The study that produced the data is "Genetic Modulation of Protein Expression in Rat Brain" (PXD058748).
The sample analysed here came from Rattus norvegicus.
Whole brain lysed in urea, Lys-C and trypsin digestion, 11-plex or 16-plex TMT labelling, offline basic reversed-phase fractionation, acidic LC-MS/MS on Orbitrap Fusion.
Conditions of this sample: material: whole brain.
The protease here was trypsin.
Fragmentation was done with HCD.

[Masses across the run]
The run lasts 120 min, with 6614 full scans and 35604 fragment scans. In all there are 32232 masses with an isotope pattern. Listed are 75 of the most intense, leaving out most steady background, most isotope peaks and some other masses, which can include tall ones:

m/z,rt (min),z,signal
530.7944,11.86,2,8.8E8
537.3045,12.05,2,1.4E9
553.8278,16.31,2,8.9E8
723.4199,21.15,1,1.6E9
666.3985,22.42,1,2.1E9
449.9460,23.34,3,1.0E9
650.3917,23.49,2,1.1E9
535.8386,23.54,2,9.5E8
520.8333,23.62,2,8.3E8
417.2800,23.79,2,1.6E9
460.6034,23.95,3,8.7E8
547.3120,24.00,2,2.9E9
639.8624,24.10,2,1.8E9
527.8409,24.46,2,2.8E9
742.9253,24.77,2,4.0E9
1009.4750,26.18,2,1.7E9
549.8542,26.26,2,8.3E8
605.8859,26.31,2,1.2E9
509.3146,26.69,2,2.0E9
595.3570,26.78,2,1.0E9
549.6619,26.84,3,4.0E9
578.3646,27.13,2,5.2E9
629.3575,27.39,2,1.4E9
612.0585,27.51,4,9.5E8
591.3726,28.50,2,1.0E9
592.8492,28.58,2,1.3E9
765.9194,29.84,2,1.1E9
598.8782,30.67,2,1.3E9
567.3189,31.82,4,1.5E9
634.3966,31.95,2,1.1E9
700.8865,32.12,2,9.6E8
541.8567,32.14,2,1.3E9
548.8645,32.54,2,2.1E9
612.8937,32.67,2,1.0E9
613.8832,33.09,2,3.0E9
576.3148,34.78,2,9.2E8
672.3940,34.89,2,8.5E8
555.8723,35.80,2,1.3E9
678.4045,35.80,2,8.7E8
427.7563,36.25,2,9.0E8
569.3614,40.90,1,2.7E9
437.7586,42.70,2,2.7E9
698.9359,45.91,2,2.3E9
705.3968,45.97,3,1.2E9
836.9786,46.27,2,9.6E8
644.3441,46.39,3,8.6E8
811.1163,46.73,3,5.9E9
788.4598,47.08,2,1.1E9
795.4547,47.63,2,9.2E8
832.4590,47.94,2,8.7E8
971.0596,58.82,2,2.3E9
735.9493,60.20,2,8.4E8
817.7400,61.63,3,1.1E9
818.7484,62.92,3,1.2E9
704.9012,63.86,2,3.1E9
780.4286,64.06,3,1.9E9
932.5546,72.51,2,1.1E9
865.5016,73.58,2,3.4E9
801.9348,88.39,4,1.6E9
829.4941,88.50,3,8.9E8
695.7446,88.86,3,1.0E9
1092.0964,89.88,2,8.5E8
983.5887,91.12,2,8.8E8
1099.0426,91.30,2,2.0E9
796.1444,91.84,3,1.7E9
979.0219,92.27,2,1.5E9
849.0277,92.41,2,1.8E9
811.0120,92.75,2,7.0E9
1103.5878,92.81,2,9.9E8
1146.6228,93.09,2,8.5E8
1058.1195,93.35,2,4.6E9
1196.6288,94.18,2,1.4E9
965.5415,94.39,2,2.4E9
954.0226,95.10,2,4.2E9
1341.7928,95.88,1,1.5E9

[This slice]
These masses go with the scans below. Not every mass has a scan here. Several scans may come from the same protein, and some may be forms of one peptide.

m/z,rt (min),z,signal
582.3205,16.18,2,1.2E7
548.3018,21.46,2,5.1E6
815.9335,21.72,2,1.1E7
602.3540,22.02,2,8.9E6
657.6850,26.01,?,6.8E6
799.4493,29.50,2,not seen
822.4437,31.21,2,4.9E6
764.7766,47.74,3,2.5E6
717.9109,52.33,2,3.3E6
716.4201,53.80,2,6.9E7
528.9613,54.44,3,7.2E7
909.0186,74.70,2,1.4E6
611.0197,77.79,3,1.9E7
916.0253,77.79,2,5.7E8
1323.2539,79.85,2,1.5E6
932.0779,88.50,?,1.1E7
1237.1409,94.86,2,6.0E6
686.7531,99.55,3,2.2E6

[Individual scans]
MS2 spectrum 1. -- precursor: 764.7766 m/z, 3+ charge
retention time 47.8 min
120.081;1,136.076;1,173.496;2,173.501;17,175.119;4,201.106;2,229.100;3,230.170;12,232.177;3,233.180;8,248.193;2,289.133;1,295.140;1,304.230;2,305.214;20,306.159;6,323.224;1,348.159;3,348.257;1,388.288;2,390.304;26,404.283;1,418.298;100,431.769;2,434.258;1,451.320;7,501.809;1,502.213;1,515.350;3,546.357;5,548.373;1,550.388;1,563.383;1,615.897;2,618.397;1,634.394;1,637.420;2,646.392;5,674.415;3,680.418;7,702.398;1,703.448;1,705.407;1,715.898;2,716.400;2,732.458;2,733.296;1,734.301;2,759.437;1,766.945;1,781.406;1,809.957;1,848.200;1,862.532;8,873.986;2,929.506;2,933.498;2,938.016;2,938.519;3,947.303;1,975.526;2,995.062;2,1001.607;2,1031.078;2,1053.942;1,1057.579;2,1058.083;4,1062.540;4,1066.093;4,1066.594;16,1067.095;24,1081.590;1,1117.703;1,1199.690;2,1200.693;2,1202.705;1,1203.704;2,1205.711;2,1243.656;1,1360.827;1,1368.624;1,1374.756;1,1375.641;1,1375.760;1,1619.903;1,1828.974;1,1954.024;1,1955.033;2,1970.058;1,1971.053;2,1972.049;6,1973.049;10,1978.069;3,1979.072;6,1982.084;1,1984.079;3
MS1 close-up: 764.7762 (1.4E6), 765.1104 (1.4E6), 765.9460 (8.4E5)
Candidates, best first:
1. (tmtpro)-LQQSGDELVRPGASVK(tmtpro) | 0.99
Labelled peaks: 305.214 cleaved tag, 390.304 a_1, 418.298 b_1, 431.769 y_6^2, 451.320 y_1, 546.357 b_2, 550.388 y_2, 615.897 y_9^2, 637.420 y_3, 674.415 b_3, 680.418 y_10^2, 715.898 b_10^2, 716.400 b_10^2 isotope, 809.957 y_13^2, 862.532 y_6, 873.986 y_14^2, 929.506 y_15-NH3^2, 933.498 b_6, 938.016 y_15^2, 938.519 y_15^2 isotope, 1001.607 y_7-NH3, 1062.540 b_7, 1117.703 y_8

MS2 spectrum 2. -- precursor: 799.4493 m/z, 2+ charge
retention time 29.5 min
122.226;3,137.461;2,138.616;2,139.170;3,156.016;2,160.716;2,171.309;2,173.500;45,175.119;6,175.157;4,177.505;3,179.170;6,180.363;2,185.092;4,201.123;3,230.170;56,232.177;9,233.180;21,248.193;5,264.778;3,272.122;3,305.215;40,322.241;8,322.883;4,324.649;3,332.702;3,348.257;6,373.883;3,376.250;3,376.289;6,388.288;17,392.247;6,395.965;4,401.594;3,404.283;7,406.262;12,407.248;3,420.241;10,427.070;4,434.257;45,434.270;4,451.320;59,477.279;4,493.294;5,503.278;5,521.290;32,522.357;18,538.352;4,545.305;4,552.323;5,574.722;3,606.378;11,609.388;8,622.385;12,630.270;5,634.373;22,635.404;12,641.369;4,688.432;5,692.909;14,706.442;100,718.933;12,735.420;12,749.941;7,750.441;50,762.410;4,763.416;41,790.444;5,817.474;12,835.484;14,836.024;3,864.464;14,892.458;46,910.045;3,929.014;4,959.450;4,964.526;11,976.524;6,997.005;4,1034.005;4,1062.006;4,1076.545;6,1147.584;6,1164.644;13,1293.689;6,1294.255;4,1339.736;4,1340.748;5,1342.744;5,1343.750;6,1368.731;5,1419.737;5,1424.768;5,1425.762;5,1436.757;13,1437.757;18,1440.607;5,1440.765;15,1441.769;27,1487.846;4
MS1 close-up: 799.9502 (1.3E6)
Candidates, best first:
1. (tmtpro)-ESIEEPSAK(tmtpro) | 0.99
Labelled peaks: 185.092 PS internal, 201.123 SI internal, 305.215 cleaved tag, 406.262 a_1, 434.257 b_1, 451.320 y_1, 493.294 a_2, 503.278 b_2-H2O, 521.290 b_2, 522.357 y_2, 606.378 a_3, 609.388 y_3, 634.373 b_3, 688.432 y_4-H2O, 706.442 y_4, 735.420 a_4, 763.416 b_4, 790.444 prec-H2O^2, 817.474 y_5-H2O, 835.484 y_5, 864.464 a_5, 892.458 b_5, 964.526 y_6, 1076.545 b_7, 1147.584 b_8, 1164.644 y_8

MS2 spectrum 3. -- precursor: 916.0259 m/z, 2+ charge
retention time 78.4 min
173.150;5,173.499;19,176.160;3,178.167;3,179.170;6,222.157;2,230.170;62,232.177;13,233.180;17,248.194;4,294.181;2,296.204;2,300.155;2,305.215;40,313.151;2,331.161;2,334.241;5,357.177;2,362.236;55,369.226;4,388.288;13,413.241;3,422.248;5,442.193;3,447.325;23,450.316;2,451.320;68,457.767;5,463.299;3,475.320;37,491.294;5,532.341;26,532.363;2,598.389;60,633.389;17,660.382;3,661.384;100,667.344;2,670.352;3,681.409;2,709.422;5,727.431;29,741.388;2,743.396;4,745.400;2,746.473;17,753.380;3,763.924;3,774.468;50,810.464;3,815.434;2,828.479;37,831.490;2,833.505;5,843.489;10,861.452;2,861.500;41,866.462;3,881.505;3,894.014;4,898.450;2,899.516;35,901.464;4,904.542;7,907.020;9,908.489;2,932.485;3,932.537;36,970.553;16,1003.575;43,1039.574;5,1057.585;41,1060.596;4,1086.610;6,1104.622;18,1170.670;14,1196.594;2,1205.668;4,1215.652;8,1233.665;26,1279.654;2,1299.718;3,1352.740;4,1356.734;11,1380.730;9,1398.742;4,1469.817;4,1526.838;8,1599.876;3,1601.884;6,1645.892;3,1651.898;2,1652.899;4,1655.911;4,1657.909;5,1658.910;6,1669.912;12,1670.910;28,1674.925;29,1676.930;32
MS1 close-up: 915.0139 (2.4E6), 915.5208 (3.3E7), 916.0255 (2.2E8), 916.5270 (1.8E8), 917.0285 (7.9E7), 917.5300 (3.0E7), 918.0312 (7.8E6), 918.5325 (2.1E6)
Candidates, best first:
1. (tmtpro)-GLGEISAATEFK(tmtpro) | 0.99
Labelled peaks: 300.155 LGE internal, 305.215 cleaved tag, 331.161 SAAT internal, 334.241 a_1, 362.236 b_1, 413.241 LGEI internal, 447.325 a_2, 451.320 y_1, 475.320 b_2, 532.341 b_3, 598.389 y_2, 633.389 a_4, 661.384 b_4, 670.352 y_10-NH3^2, 709.422 y_3-H2O, 727.431 y_3, 746.473 a_5, 774.468 b_5, 810.464 y_4-H2O, 828.479 y_4, 833.505 a_6, 843.489 b_6-H2O, 861.500 b_6, 881.505 y_5-H2O, 899.516 y_5, 904.542 a_7, 907.020 prec-H2O^2, 932.537 b_7, 970.553 y_6, 1003.575 b_8, 1039.574 y_7-H2O, 1057.585 y_7, 1086.610 b_9-H2O, 1104.622 b_9, 1170.670 y_8, 1205.668 a_10, 1215.652 b_10-H2O, 1233.665 b_10, 1299.718 y_9, 1352.740 a_11, 1356.734 y_10, 1380.730 b_11, 1469.817 y_11

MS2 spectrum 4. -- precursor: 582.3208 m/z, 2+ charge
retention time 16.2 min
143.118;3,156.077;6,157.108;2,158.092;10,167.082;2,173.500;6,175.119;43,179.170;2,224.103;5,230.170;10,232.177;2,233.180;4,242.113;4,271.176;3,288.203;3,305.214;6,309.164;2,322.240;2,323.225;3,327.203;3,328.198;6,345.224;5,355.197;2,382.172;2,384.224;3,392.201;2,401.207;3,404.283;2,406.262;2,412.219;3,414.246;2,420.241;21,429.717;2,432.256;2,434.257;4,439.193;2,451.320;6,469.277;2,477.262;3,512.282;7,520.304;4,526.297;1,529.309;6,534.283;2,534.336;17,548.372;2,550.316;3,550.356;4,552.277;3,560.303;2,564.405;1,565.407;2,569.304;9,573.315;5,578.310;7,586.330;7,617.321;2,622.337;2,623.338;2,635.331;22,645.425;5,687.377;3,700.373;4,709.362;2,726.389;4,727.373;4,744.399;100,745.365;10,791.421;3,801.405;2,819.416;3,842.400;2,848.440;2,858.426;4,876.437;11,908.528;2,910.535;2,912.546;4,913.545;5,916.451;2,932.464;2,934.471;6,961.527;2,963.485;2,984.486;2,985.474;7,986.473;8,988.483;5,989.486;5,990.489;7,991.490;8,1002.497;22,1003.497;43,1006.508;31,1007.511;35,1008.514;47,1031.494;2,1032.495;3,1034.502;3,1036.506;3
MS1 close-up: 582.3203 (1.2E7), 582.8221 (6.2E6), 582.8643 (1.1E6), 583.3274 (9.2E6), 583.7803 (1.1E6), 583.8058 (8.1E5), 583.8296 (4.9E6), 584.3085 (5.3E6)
Candidates, best first:
1. (tmtpro)-DGTGPSGLR | 0.99
Labelled peaks: 157.108 y_1-H2O, 158.092 y_1-NH3, 175.119 y_1, 224.103 GPS-H2O internal, 242.113 GPS internal, 271.176 y_2-NH3, 288.203 y_2, 305.214 cleaved tag, 328.198 y_3-NH3, 345.224 y_3, 355.197 PSGL internal, 414.246 y_4-H2O, 420.241 b_1, 432.256 y_4, 477.262 b_2, 512.282 y_5-NH3, 529.309 y_5, 550.316 a_3, 560.303 b_3-H2O, 569.304 y_6-NH3, 573.315 prec-H2O^2, 578.310 b_3, 586.330 y_6, 617.321 b_4-H2O, 635.331 b_4, 687.377 y_7, 726.389 y_8-H2O, 727.373 y_8-NH3, 744.399 y_8, 791.421 a_6, 801.405 b_6-H2O, 819.416 b_6, 848.440 a_7, 858.426 b_7-H2O, 876.437 b_7

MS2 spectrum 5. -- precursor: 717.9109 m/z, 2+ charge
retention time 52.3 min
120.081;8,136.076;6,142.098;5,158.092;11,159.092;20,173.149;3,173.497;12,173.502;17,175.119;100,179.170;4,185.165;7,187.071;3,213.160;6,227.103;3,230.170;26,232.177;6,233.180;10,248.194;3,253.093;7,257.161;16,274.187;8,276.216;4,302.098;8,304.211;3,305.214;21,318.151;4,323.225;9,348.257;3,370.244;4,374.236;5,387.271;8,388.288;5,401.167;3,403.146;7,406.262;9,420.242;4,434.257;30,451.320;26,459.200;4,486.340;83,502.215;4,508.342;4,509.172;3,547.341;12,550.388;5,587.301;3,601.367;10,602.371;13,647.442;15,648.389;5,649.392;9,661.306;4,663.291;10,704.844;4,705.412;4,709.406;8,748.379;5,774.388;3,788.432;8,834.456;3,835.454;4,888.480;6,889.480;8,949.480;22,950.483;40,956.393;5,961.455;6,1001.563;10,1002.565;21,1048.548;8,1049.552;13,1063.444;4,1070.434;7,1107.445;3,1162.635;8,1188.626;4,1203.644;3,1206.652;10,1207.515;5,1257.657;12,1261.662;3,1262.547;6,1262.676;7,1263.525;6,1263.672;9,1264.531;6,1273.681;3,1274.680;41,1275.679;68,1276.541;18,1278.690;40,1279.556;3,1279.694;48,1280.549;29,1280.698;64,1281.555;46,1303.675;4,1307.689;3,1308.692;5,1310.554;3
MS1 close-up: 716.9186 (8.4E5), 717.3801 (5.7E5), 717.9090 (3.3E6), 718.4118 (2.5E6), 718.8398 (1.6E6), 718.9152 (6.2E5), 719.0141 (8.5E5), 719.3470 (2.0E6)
Candidates, best first:
1. (tmtpro)-ELTGEDVLVR | 0.99
Labelled peaks: 158.092 y_1-NH3, 175.119 y_1, 257.161 y_2-NH3, 274.187 y_2, 302.098 GED internal, 305.214 cleaved tag, 370.244 y_3-NH3, 387.271 y_3, 401.167 GEDV internal, 403.146 TGED internal, 406.262 a_1, 434.257 b_1, 486.340 y_4, 547.341 b_2, 601.367 y_5, 648.389 b_3, 705.412 b_4, 834.456 b_5, 888.480 y_8, 949.480 b_6, 1001.563 y_9, 1048.548 b_7

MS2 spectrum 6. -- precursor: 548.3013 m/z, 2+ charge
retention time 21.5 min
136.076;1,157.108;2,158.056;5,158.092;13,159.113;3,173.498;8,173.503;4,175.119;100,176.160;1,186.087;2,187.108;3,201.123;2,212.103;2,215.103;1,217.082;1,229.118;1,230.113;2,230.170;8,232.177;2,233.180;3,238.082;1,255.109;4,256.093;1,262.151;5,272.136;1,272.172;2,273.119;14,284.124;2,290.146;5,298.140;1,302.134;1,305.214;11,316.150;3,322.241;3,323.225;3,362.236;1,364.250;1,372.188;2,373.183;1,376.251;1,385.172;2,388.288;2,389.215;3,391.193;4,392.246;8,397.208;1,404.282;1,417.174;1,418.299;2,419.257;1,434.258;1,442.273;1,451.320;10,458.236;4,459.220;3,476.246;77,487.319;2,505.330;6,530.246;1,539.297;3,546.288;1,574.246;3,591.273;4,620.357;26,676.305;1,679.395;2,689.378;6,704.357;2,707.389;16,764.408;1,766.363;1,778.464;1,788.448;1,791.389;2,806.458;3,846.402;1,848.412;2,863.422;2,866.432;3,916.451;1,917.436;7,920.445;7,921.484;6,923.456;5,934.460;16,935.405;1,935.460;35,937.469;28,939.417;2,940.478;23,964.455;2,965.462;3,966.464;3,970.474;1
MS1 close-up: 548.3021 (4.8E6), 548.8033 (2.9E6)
Candidates, best first:
1. (tmtpro)-SLDSVDR | 0.99
Labelled peaks: 157.108 y_1-H2O, 158.092 y_1-NH3, 159.113 SV-CO internal, 175.119 y_1, 187.108 SV internal, 201.123 LD-CO internal, 215.103 VD internal, 229.118 LD internal, 230.113 y_4-NH3^2, 272.136 y_2-H2O, 273.119 y_2-NH3, 284.124 DSV-H2O internal, 290.146 y_2, 298.140 LDS-H2O internal, 302.134 DSV internal, 305.214 cleaved tag, 316.150 LDS internal, 364.250 a_1, 372.188 y_3-NH3, 389.215 y_3, 392.246 b_1, 458.236 y_4-H2O, 459.220 y_4-NH3, 476.246 y_4, 487.319 b_2-H2O, 505.330 b_2, 539.297 prec-H2O^2, 574.246 y_5-NH3, 591.273 y_5, 620.357 b_3, 679.395 a_4, 689.378 b_4-H2O, 704.357 y_6, 707.389 b_4, 778.464 a_5, 788.448 b_5-H2O, 806.458 b_5, 921.484 b_6

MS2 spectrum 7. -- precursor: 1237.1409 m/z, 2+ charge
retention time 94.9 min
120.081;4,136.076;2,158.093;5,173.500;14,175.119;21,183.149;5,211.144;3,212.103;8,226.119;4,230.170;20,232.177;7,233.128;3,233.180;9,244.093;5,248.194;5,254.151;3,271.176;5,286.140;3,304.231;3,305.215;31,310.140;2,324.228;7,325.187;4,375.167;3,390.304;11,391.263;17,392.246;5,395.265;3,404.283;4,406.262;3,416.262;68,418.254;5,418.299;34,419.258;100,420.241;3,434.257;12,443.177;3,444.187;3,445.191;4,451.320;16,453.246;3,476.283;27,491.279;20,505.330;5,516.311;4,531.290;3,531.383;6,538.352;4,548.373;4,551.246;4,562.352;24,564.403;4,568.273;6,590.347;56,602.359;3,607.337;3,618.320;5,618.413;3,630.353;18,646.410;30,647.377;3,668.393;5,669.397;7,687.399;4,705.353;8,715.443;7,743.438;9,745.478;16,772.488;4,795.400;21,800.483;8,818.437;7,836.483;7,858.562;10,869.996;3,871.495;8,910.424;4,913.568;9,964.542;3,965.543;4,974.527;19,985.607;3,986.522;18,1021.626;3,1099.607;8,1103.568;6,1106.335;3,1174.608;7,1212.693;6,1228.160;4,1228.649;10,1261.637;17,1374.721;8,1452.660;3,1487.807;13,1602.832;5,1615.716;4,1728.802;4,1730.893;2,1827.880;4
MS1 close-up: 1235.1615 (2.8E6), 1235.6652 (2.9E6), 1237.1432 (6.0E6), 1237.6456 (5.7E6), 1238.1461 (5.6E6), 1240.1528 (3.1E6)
Candidates, best first:
1. (tmtpro)-IIDVIYTNPTEDFGDSLTR | 0.99
Labelled peaks: 120.081 Imm-F, 136.076 Imm-Y, 158.093 y_1-NH3, 175.119 y_1, 305.215 cleaved tag, 390.304 a_1, 418.299 b_1, 443.177 PTED internal, 476.283 y_4, 531.383 b_2, 618.413 a_3, 646.410 b_3, 745.478 b_4, 795.400 y_7, 858.562 b_5, 910.424 y_8, 1021.626 b_6, 1452.660 y_13, 1615.716 y_14, 1728.802 y_15, 1827.880 y_16
Probably co-isolated: (tmtpro)-NPNLQDLLSAEGVLSSDGALR, 2+, precursor 1237.16. Ions: 416.262 y_4, 516.311 b_2, 531.290 y_5, 618.320 y_6, 630.353 b_3, 705.353 y_7, 743.438 b_4, 818.437 y_8, 871.495 b_5, 974.527 y_10, 986.522 b_6, 1099.607 b_7, 1103.568 y_11, 1174.608 y_12, 1212.693 b_8, 1261.637 y_13, 1374.721 y_14, 1487.807 y_15, 1602.832 y_16, 1730.893 y_17

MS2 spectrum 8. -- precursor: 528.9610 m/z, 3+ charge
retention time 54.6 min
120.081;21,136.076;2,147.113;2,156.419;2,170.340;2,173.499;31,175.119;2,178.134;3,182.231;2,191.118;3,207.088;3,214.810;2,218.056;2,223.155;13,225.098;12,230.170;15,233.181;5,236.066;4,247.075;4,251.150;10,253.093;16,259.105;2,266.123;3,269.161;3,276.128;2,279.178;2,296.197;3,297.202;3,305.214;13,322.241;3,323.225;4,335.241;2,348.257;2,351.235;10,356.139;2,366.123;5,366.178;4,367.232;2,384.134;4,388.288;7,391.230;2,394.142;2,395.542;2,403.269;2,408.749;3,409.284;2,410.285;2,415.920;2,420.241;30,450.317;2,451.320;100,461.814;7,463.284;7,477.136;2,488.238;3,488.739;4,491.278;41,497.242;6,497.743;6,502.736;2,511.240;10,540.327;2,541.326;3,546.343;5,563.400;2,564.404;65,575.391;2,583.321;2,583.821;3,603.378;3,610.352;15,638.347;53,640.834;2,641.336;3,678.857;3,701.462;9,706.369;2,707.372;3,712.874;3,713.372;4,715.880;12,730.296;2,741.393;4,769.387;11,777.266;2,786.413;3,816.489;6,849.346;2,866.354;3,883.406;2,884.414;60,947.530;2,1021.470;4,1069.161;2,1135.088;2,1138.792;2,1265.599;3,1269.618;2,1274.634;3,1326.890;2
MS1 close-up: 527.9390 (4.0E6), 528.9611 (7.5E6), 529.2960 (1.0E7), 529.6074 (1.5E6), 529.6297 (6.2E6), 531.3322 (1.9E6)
Candidates, best first:
1. (tmtpro)-DAFMDHLK(tmtpro) | 0.99
Labelled peaks: 120.081 Imm-F, 223.155 HL-CO internal, 225.098 DH-CO internal, 247.075 MD internal, 251.150 HL internal, 253.093 DH internal, 305.214 cleaved tag, 351.235 y_3^2, 366.178 DHL internal, 384.134 MDH internal, 394.142 FMD internal, 408.749 y_4^2, 420.241 b_1, 451.320 y_1, 463.284 a_2, 491.278 b_2, 511.240 b_6^2, 564.404 y_2, 583.321 y_7^2, 583.821 y_7^2 isotope, 610.352 a_3, 638.347 b_3, 701.462 y_3, 741.393 a_4, 769.387 b_4, 816.489 y_4, 884.414 b_5, 947.530 y_5, 1021.470 b_6

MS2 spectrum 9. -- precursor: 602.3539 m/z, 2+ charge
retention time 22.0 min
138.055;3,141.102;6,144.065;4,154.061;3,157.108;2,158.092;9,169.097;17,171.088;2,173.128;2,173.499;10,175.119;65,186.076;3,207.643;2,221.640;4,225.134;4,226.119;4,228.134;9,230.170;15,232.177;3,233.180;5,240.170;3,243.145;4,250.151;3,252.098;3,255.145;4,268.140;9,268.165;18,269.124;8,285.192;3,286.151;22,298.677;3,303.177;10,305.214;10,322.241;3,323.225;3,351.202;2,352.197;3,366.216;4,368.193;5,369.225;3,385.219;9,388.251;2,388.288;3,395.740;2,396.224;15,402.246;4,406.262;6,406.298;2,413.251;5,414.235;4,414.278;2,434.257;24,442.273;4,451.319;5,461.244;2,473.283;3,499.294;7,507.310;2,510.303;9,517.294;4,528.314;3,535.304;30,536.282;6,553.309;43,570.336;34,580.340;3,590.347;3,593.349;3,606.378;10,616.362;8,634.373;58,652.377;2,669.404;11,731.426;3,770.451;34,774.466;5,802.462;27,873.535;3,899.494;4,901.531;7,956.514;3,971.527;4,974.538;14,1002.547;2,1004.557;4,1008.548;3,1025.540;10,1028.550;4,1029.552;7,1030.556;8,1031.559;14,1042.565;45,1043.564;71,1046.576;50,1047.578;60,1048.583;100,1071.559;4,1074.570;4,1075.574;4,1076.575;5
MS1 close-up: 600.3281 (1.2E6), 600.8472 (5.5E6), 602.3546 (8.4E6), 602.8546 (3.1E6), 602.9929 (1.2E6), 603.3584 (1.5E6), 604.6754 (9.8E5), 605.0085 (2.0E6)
Candidates, best first:
1. (tmtpro)-ETVPAVQR | 0.99
Labelled peaks: 157.108 y_1-H2O, 158.092 y_1-NH3, 175.119 y_1, 268.165 VPA internal, 286.151 y_2-NH3, 303.177 y_2, 305.214 cleaved tag, 385.219 y_3-NH3, 396.224 PAVQ internal, 402.246 y_3, 406.262 a_1, 434.257 b_1, 473.283 y_4, 507.310 a_2, 517.294 b_2-H2O, 535.304 b_2, 553.309 y_5-NH3, 570.336 y_5, 593.349 prec-H2O^2, 606.378 a_3, 616.362 b_3-H2O, 634.373 b_3, 652.377 y_6-NH3, 669.404 y_6, 731.426 b_4, 770.451 y_7, 774.466 a_5, 802.462 b_5, 873.535 a_6, 901.531 b_6

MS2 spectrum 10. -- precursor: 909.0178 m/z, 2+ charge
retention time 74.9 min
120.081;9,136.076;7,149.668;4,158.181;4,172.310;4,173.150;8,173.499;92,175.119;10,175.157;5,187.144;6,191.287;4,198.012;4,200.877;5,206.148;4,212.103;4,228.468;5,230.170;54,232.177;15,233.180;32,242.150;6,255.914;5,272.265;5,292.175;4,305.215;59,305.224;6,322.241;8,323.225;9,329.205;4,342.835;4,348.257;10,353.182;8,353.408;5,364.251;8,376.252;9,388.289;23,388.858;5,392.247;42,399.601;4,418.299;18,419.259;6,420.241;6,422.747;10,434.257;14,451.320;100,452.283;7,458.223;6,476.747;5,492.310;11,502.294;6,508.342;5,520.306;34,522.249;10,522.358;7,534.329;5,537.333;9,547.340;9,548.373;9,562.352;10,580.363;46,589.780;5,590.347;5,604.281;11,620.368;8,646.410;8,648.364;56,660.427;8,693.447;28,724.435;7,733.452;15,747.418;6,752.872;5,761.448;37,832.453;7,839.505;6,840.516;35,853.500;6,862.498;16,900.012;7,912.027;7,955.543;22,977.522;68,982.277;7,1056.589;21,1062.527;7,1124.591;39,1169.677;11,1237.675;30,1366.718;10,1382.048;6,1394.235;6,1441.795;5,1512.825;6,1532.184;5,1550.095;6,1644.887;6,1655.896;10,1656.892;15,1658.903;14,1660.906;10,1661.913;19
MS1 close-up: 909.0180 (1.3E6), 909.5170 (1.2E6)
Candidates, best first:
1. (tmtpro)-SQQLTDFIEK(tmtpro) | 0.99
Labelled peaks: 120.081 Imm-F, 242.150 QL internal, 305.215 cleaved tag, 364.251 a_1, 392.247 b_1, 451.320 y_1, 458.223 QLTD internal, 492.310 a_2, 502.294 b_2-H2O, 520.306 b_2, 562.352 y_2-H2O, 580.363 y_2, 620.368 a_3, 648.364 b_3, 693.447 y_3, 733.452 a_4, 761.448 b_4, 840.516 y_4, 862.498 b_5, 900.012 prec-H2O^2, 955.543 y_5, 977.522 b_6, 1056.589 y_6, 1124.591 b_7, 1169.677 y_7, 1237.675 b_8, 1366.718 b_9

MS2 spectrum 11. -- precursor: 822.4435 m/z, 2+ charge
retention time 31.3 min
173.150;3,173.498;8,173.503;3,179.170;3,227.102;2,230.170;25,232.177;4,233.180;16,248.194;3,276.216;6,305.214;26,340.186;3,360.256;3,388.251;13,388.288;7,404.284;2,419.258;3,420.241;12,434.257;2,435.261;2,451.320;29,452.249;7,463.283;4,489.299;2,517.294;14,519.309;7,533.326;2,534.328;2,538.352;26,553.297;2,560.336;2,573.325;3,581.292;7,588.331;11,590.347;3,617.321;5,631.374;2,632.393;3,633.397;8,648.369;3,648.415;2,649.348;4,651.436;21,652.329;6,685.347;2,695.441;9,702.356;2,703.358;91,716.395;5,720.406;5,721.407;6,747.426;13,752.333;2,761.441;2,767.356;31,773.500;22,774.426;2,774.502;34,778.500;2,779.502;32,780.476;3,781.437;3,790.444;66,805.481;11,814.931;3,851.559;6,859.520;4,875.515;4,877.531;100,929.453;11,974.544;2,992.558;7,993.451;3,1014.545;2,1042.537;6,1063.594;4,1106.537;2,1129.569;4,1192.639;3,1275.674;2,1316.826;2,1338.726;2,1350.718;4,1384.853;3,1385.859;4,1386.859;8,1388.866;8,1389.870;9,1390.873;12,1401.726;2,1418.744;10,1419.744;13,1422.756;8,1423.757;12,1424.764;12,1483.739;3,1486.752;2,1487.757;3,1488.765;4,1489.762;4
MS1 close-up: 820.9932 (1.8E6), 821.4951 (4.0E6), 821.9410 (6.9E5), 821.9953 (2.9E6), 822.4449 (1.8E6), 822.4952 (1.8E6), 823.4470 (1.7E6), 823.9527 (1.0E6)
Candidates, best first:
1. (tmtpro)-M(ox)EADPELSK(tmtpro) | 0.99
Labelled peaks: 305.214 cleaved tag, 340.186 PEL internal, 451.320 y_1, 452.249 b_1, 517.294 b_2-CH4SO, 538.352 y_2, 553.297 a_2, 581.292 b_2, 588.331 b_3-CH4SO, 651.436 y_3, 652.329 b_3, 703.358 b_4-CH4SO, 767.356 b_4, 780.476 y_4, 790.444 prec-CH4SO^2, 859.520 y_5-H2O, 877.531 y_5, 929.453 b_6-CH4SO, 974.544 y_6-H2O, 992.558 y_6, 993.451 b_6, 1042.537 b_7-CH4SO, 1063.594 y_7, 1106.537 b_7, 1129.569 b_8-CH4SO, 1192.639 y_8

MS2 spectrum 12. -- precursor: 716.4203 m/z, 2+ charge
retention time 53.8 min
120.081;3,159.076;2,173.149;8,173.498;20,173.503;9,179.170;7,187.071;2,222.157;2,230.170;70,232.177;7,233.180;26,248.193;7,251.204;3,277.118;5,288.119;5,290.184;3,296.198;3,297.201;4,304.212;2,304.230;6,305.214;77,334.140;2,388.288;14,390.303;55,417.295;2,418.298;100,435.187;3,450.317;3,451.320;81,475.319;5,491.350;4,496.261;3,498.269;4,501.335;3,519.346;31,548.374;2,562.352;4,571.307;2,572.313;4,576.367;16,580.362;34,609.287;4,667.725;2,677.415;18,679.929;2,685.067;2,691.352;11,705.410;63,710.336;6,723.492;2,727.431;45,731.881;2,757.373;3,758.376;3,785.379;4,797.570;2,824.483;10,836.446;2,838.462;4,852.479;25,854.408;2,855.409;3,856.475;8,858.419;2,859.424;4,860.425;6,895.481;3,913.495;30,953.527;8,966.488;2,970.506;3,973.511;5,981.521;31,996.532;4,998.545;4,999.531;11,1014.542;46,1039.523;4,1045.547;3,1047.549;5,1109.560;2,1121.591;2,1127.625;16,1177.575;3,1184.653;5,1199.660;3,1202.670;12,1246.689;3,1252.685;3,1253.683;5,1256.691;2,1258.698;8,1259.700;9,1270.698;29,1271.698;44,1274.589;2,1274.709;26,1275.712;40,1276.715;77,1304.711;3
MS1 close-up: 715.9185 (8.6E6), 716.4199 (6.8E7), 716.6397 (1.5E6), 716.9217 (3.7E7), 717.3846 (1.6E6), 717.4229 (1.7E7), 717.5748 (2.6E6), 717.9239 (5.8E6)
Candidates, best first: not identified

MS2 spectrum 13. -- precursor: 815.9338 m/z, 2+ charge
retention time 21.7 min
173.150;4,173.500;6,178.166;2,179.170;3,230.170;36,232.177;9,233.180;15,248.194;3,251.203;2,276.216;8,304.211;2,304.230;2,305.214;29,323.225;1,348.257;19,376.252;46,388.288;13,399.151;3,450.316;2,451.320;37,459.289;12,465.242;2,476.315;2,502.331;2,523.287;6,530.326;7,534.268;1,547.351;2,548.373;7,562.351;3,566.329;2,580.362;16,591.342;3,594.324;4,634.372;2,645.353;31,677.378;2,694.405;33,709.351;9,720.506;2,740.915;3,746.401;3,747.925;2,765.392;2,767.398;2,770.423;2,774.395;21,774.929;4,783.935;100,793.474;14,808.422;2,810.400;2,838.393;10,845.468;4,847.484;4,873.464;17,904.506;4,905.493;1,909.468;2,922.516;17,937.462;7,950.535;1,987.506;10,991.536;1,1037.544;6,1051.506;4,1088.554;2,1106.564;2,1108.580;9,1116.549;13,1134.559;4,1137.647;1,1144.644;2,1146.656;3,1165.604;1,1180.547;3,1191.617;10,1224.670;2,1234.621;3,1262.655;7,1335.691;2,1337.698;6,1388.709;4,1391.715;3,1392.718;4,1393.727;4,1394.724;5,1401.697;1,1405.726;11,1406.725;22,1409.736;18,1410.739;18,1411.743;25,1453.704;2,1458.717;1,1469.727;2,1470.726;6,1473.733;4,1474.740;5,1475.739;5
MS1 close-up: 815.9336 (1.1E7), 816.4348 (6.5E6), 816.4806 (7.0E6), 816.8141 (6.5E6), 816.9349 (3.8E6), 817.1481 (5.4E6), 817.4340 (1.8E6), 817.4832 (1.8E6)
Candidates, best first:
1. (tmtpro)-AM(ox)ADEVNEK(tmtpro) | 0.99
Labelled peaks: 305.214 cleaved tag, 348.257 a_1, 376.252 b_1, 451.320 y_1, 459.289 b_2-CH4SO, 523.287 b_2, 530.326 b_3-CH4SO, 562.351 y_2-H2O, 566.329 a_3, 580.362 y_2, 594.324 b_3, 645.353 b_4-CH4SO, 677.378 y_3-NH3, 694.405 y_3, 709.351 b_4, 774.395 b_5-CH4SO, 783.935 prec-CH4SO^2, 793.474 y_4, 810.400 a_5, 838.393 b_5, 873.464 b_6-CH4SO, 904.506 y_5-H2O, 905.493 y_5-NH3, 909.468 a_6, 922.516 y_5, 937.462 b_6, 987.506 b_7-CH4SO, 1037.544 y_6, 1051.506 b_7, 1108.580 y_7, 1116.549 b_8-CH4SO, 1180.547 b_8, 1191.617 y_8-CH4SO

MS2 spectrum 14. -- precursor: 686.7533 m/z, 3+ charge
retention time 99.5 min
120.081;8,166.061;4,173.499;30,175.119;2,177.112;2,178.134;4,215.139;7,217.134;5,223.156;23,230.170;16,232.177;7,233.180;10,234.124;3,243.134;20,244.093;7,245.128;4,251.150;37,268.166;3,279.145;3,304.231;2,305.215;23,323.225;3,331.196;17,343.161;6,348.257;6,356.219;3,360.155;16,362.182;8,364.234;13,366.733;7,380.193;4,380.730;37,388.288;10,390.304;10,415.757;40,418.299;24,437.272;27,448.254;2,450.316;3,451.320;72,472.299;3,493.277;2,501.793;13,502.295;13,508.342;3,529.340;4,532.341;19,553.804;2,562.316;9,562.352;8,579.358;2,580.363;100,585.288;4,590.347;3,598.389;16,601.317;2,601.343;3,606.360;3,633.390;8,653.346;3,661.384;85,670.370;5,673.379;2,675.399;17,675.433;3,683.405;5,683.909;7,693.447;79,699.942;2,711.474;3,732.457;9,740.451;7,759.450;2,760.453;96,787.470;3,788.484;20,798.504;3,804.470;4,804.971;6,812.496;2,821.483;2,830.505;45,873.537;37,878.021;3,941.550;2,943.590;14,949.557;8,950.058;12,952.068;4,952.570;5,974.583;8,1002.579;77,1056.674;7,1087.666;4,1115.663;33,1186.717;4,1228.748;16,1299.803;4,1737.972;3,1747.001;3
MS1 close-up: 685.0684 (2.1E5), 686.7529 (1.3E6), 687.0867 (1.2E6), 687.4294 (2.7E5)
Candidates, best first:
1. (tmtpro)-INEVLELLHLEK(tmtpro) | 0.99
Labelled peaks: 215.139 LE-CO internal, 223.156 LH-CO internal, 243.134 LE internal, 244.093 NE internal, 251.150 LH internal, 305.215 cleaved tag, 343.161 NEV internal, 356.219 LEL internal, 362.182 HLE-H2O internal, 364.234 LLH internal, 380.193 HLE internal, 390.304 a_1, 415.757 y_4^2, 418.299 b_1, 451.320 y_1, 472.299 y_5^2, 493.277 ELLH internal, 532.341 b_2, 562.352 y_2-H2O, 580.363 y_2, 633.390 a_3, 661.384 b_3, 675.433 y_3-H2O, 683.405 b_9^2, 683.909 b_9^2 isotope, 693.447 y_3, 732.457 a_4, 760.453 b_4, 804.470 b_11^2, 804.971 b_11^2 isotope, 812.496 y_4-H2O, 830.505 y_4, 873.537 b_5, 943.590 y_5, 974.583 a_6, 1002.579 b_6, 1056.674 y_6, 1087.666 a_7, 1115.663 b_7, 1228.748 b_8

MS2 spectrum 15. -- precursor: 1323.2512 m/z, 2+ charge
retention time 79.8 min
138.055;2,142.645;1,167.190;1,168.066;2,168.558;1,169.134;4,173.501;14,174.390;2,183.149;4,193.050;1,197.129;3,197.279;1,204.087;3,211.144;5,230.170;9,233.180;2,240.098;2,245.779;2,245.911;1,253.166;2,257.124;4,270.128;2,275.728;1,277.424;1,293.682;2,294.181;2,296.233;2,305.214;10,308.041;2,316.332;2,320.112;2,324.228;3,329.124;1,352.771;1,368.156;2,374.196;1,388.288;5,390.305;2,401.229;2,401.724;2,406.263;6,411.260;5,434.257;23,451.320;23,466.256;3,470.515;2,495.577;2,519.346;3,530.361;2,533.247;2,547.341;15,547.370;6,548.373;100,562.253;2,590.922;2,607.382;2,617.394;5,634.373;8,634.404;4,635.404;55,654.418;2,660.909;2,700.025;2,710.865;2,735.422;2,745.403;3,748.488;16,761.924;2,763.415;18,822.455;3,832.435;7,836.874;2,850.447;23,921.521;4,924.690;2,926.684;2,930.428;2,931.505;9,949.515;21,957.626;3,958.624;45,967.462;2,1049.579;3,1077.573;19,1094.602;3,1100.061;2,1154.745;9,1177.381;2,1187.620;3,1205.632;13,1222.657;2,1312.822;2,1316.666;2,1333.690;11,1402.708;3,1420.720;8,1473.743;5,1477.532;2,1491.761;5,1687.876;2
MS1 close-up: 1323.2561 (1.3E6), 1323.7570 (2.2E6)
Candidates, best first:
1. (tmtpro)-ELSESVQQQSAPVPLISPK(tmtpro) | 0.99
Labelled peaks: 169.134 PV-CO internal, 183.149 PL-CO internal, 197.129 PV internal, 211.144 PL internal, 257.124 QQ internal, 294.181 PVP internal, 305.214 cleaved tag, 324.228 PLI internal, 406.263 a_1, 411.260 PLIS internal, 434.257 b_1, 451.320 y_1, 519.346 a_2, 530.361 y_2-H2O, 547.341 b_2, 548.373 y_2, 607.382 PVPLIS internal, 617.394 y_3-H2O, 634.373 b_3, 635.404 y_3, 735.422 a_4, 745.403 b_4-H2O, 748.488 y_4, 763.415 b_4, 822.455 a_5, 832.435 b_5-H2O, 850.447 b_5, 921.521 a_6, 931.505 b_6-H2O, 949.515 b_6, 958.624 y_6, 1049.579 a_7, 1077.573 b_7, 1154.745 y_8, 1187.620 b_8-H2O, 1205.632 b_8, 1312.822 y_10, 1316.666 b_9-NH3, 1333.690 b_9, 1402.708 b_10-H2O, 1420.720 b_10, 1473.743 b_11-H2O, 1491.761 b_11, 1687.876 b_13

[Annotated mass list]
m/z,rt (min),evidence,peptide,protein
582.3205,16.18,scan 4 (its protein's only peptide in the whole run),(tmtpro)-DGTGPSGLR,Phaf1 (rests on one peptide)
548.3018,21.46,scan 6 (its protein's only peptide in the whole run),(tmtpro)-SLDSVDR,Dlgap3 (rests on one peptide)
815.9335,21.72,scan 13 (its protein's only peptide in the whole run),(tmtpro)-AM(ox)ADEVNEK(tmtpro),Cav1 (rests on one peptide)
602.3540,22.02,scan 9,(tmtpro)-ETVPAVQR,Zmynd8
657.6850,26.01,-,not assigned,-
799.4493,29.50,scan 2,(tmtpro)-ESIEEPSAK(tmtpro),Snrnp200
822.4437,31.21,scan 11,(tmtpro)-M(ox)EADPELSK(tmtpro),Snrnp200
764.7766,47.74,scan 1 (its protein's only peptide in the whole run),(tmtpro)-LQQSGDELVRPGASVK(tmtpro),Ig-like domain-containing protein (A0ABK0LPY2) (rests on one peptide)
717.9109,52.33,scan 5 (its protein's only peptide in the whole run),(tmtpro)-ELTGEDVLVR,Psmd5 (rests on one peptide)
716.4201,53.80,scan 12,not assigned,-
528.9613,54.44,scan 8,(tmtpro)-DAFMDHLK(tmtpro),Srcin1
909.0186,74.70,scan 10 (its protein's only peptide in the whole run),(tmtpro)-SQQLTDFIEK(tmtpro),Ccdc141 (rests on one peptide)
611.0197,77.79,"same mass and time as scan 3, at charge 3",(tmtpro)-GLGEISAATEFK(tmtpro),Ncam1
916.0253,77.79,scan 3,(tmtpro)-GLGEISAATEFK(tmtpro),Ncam1
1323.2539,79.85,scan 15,(tmtpro)-ELSESVQQQSAPVPLISPK(tmtpro),Zmynd8
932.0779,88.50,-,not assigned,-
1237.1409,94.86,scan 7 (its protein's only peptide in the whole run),(tmtpro)-IIDVIYTNPTEDFGDSLTR,Abcb10 (rests on one peptide)
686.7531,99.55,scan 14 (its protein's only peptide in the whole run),(tmtpro)-INEVLELLHLEK(tmtpro),Abcg3l2 (rests on one peptide)

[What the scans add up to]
- Scans 2 and 11: 2 peptides of U5 small nuclear ribonucleoprotein 200 kDa helicase (Snrnp200, F1LNJ2). These scans cover residues 350-358 and 1050-1058 of its 2139 residues.
- Scans 9 and 15: 2 peptides of Zinc finger, MYND-type containing 8 (Zmynd8, A0A8I5XZV4). These scans cover residues 564-582 and 845-852 of its 1267 residues.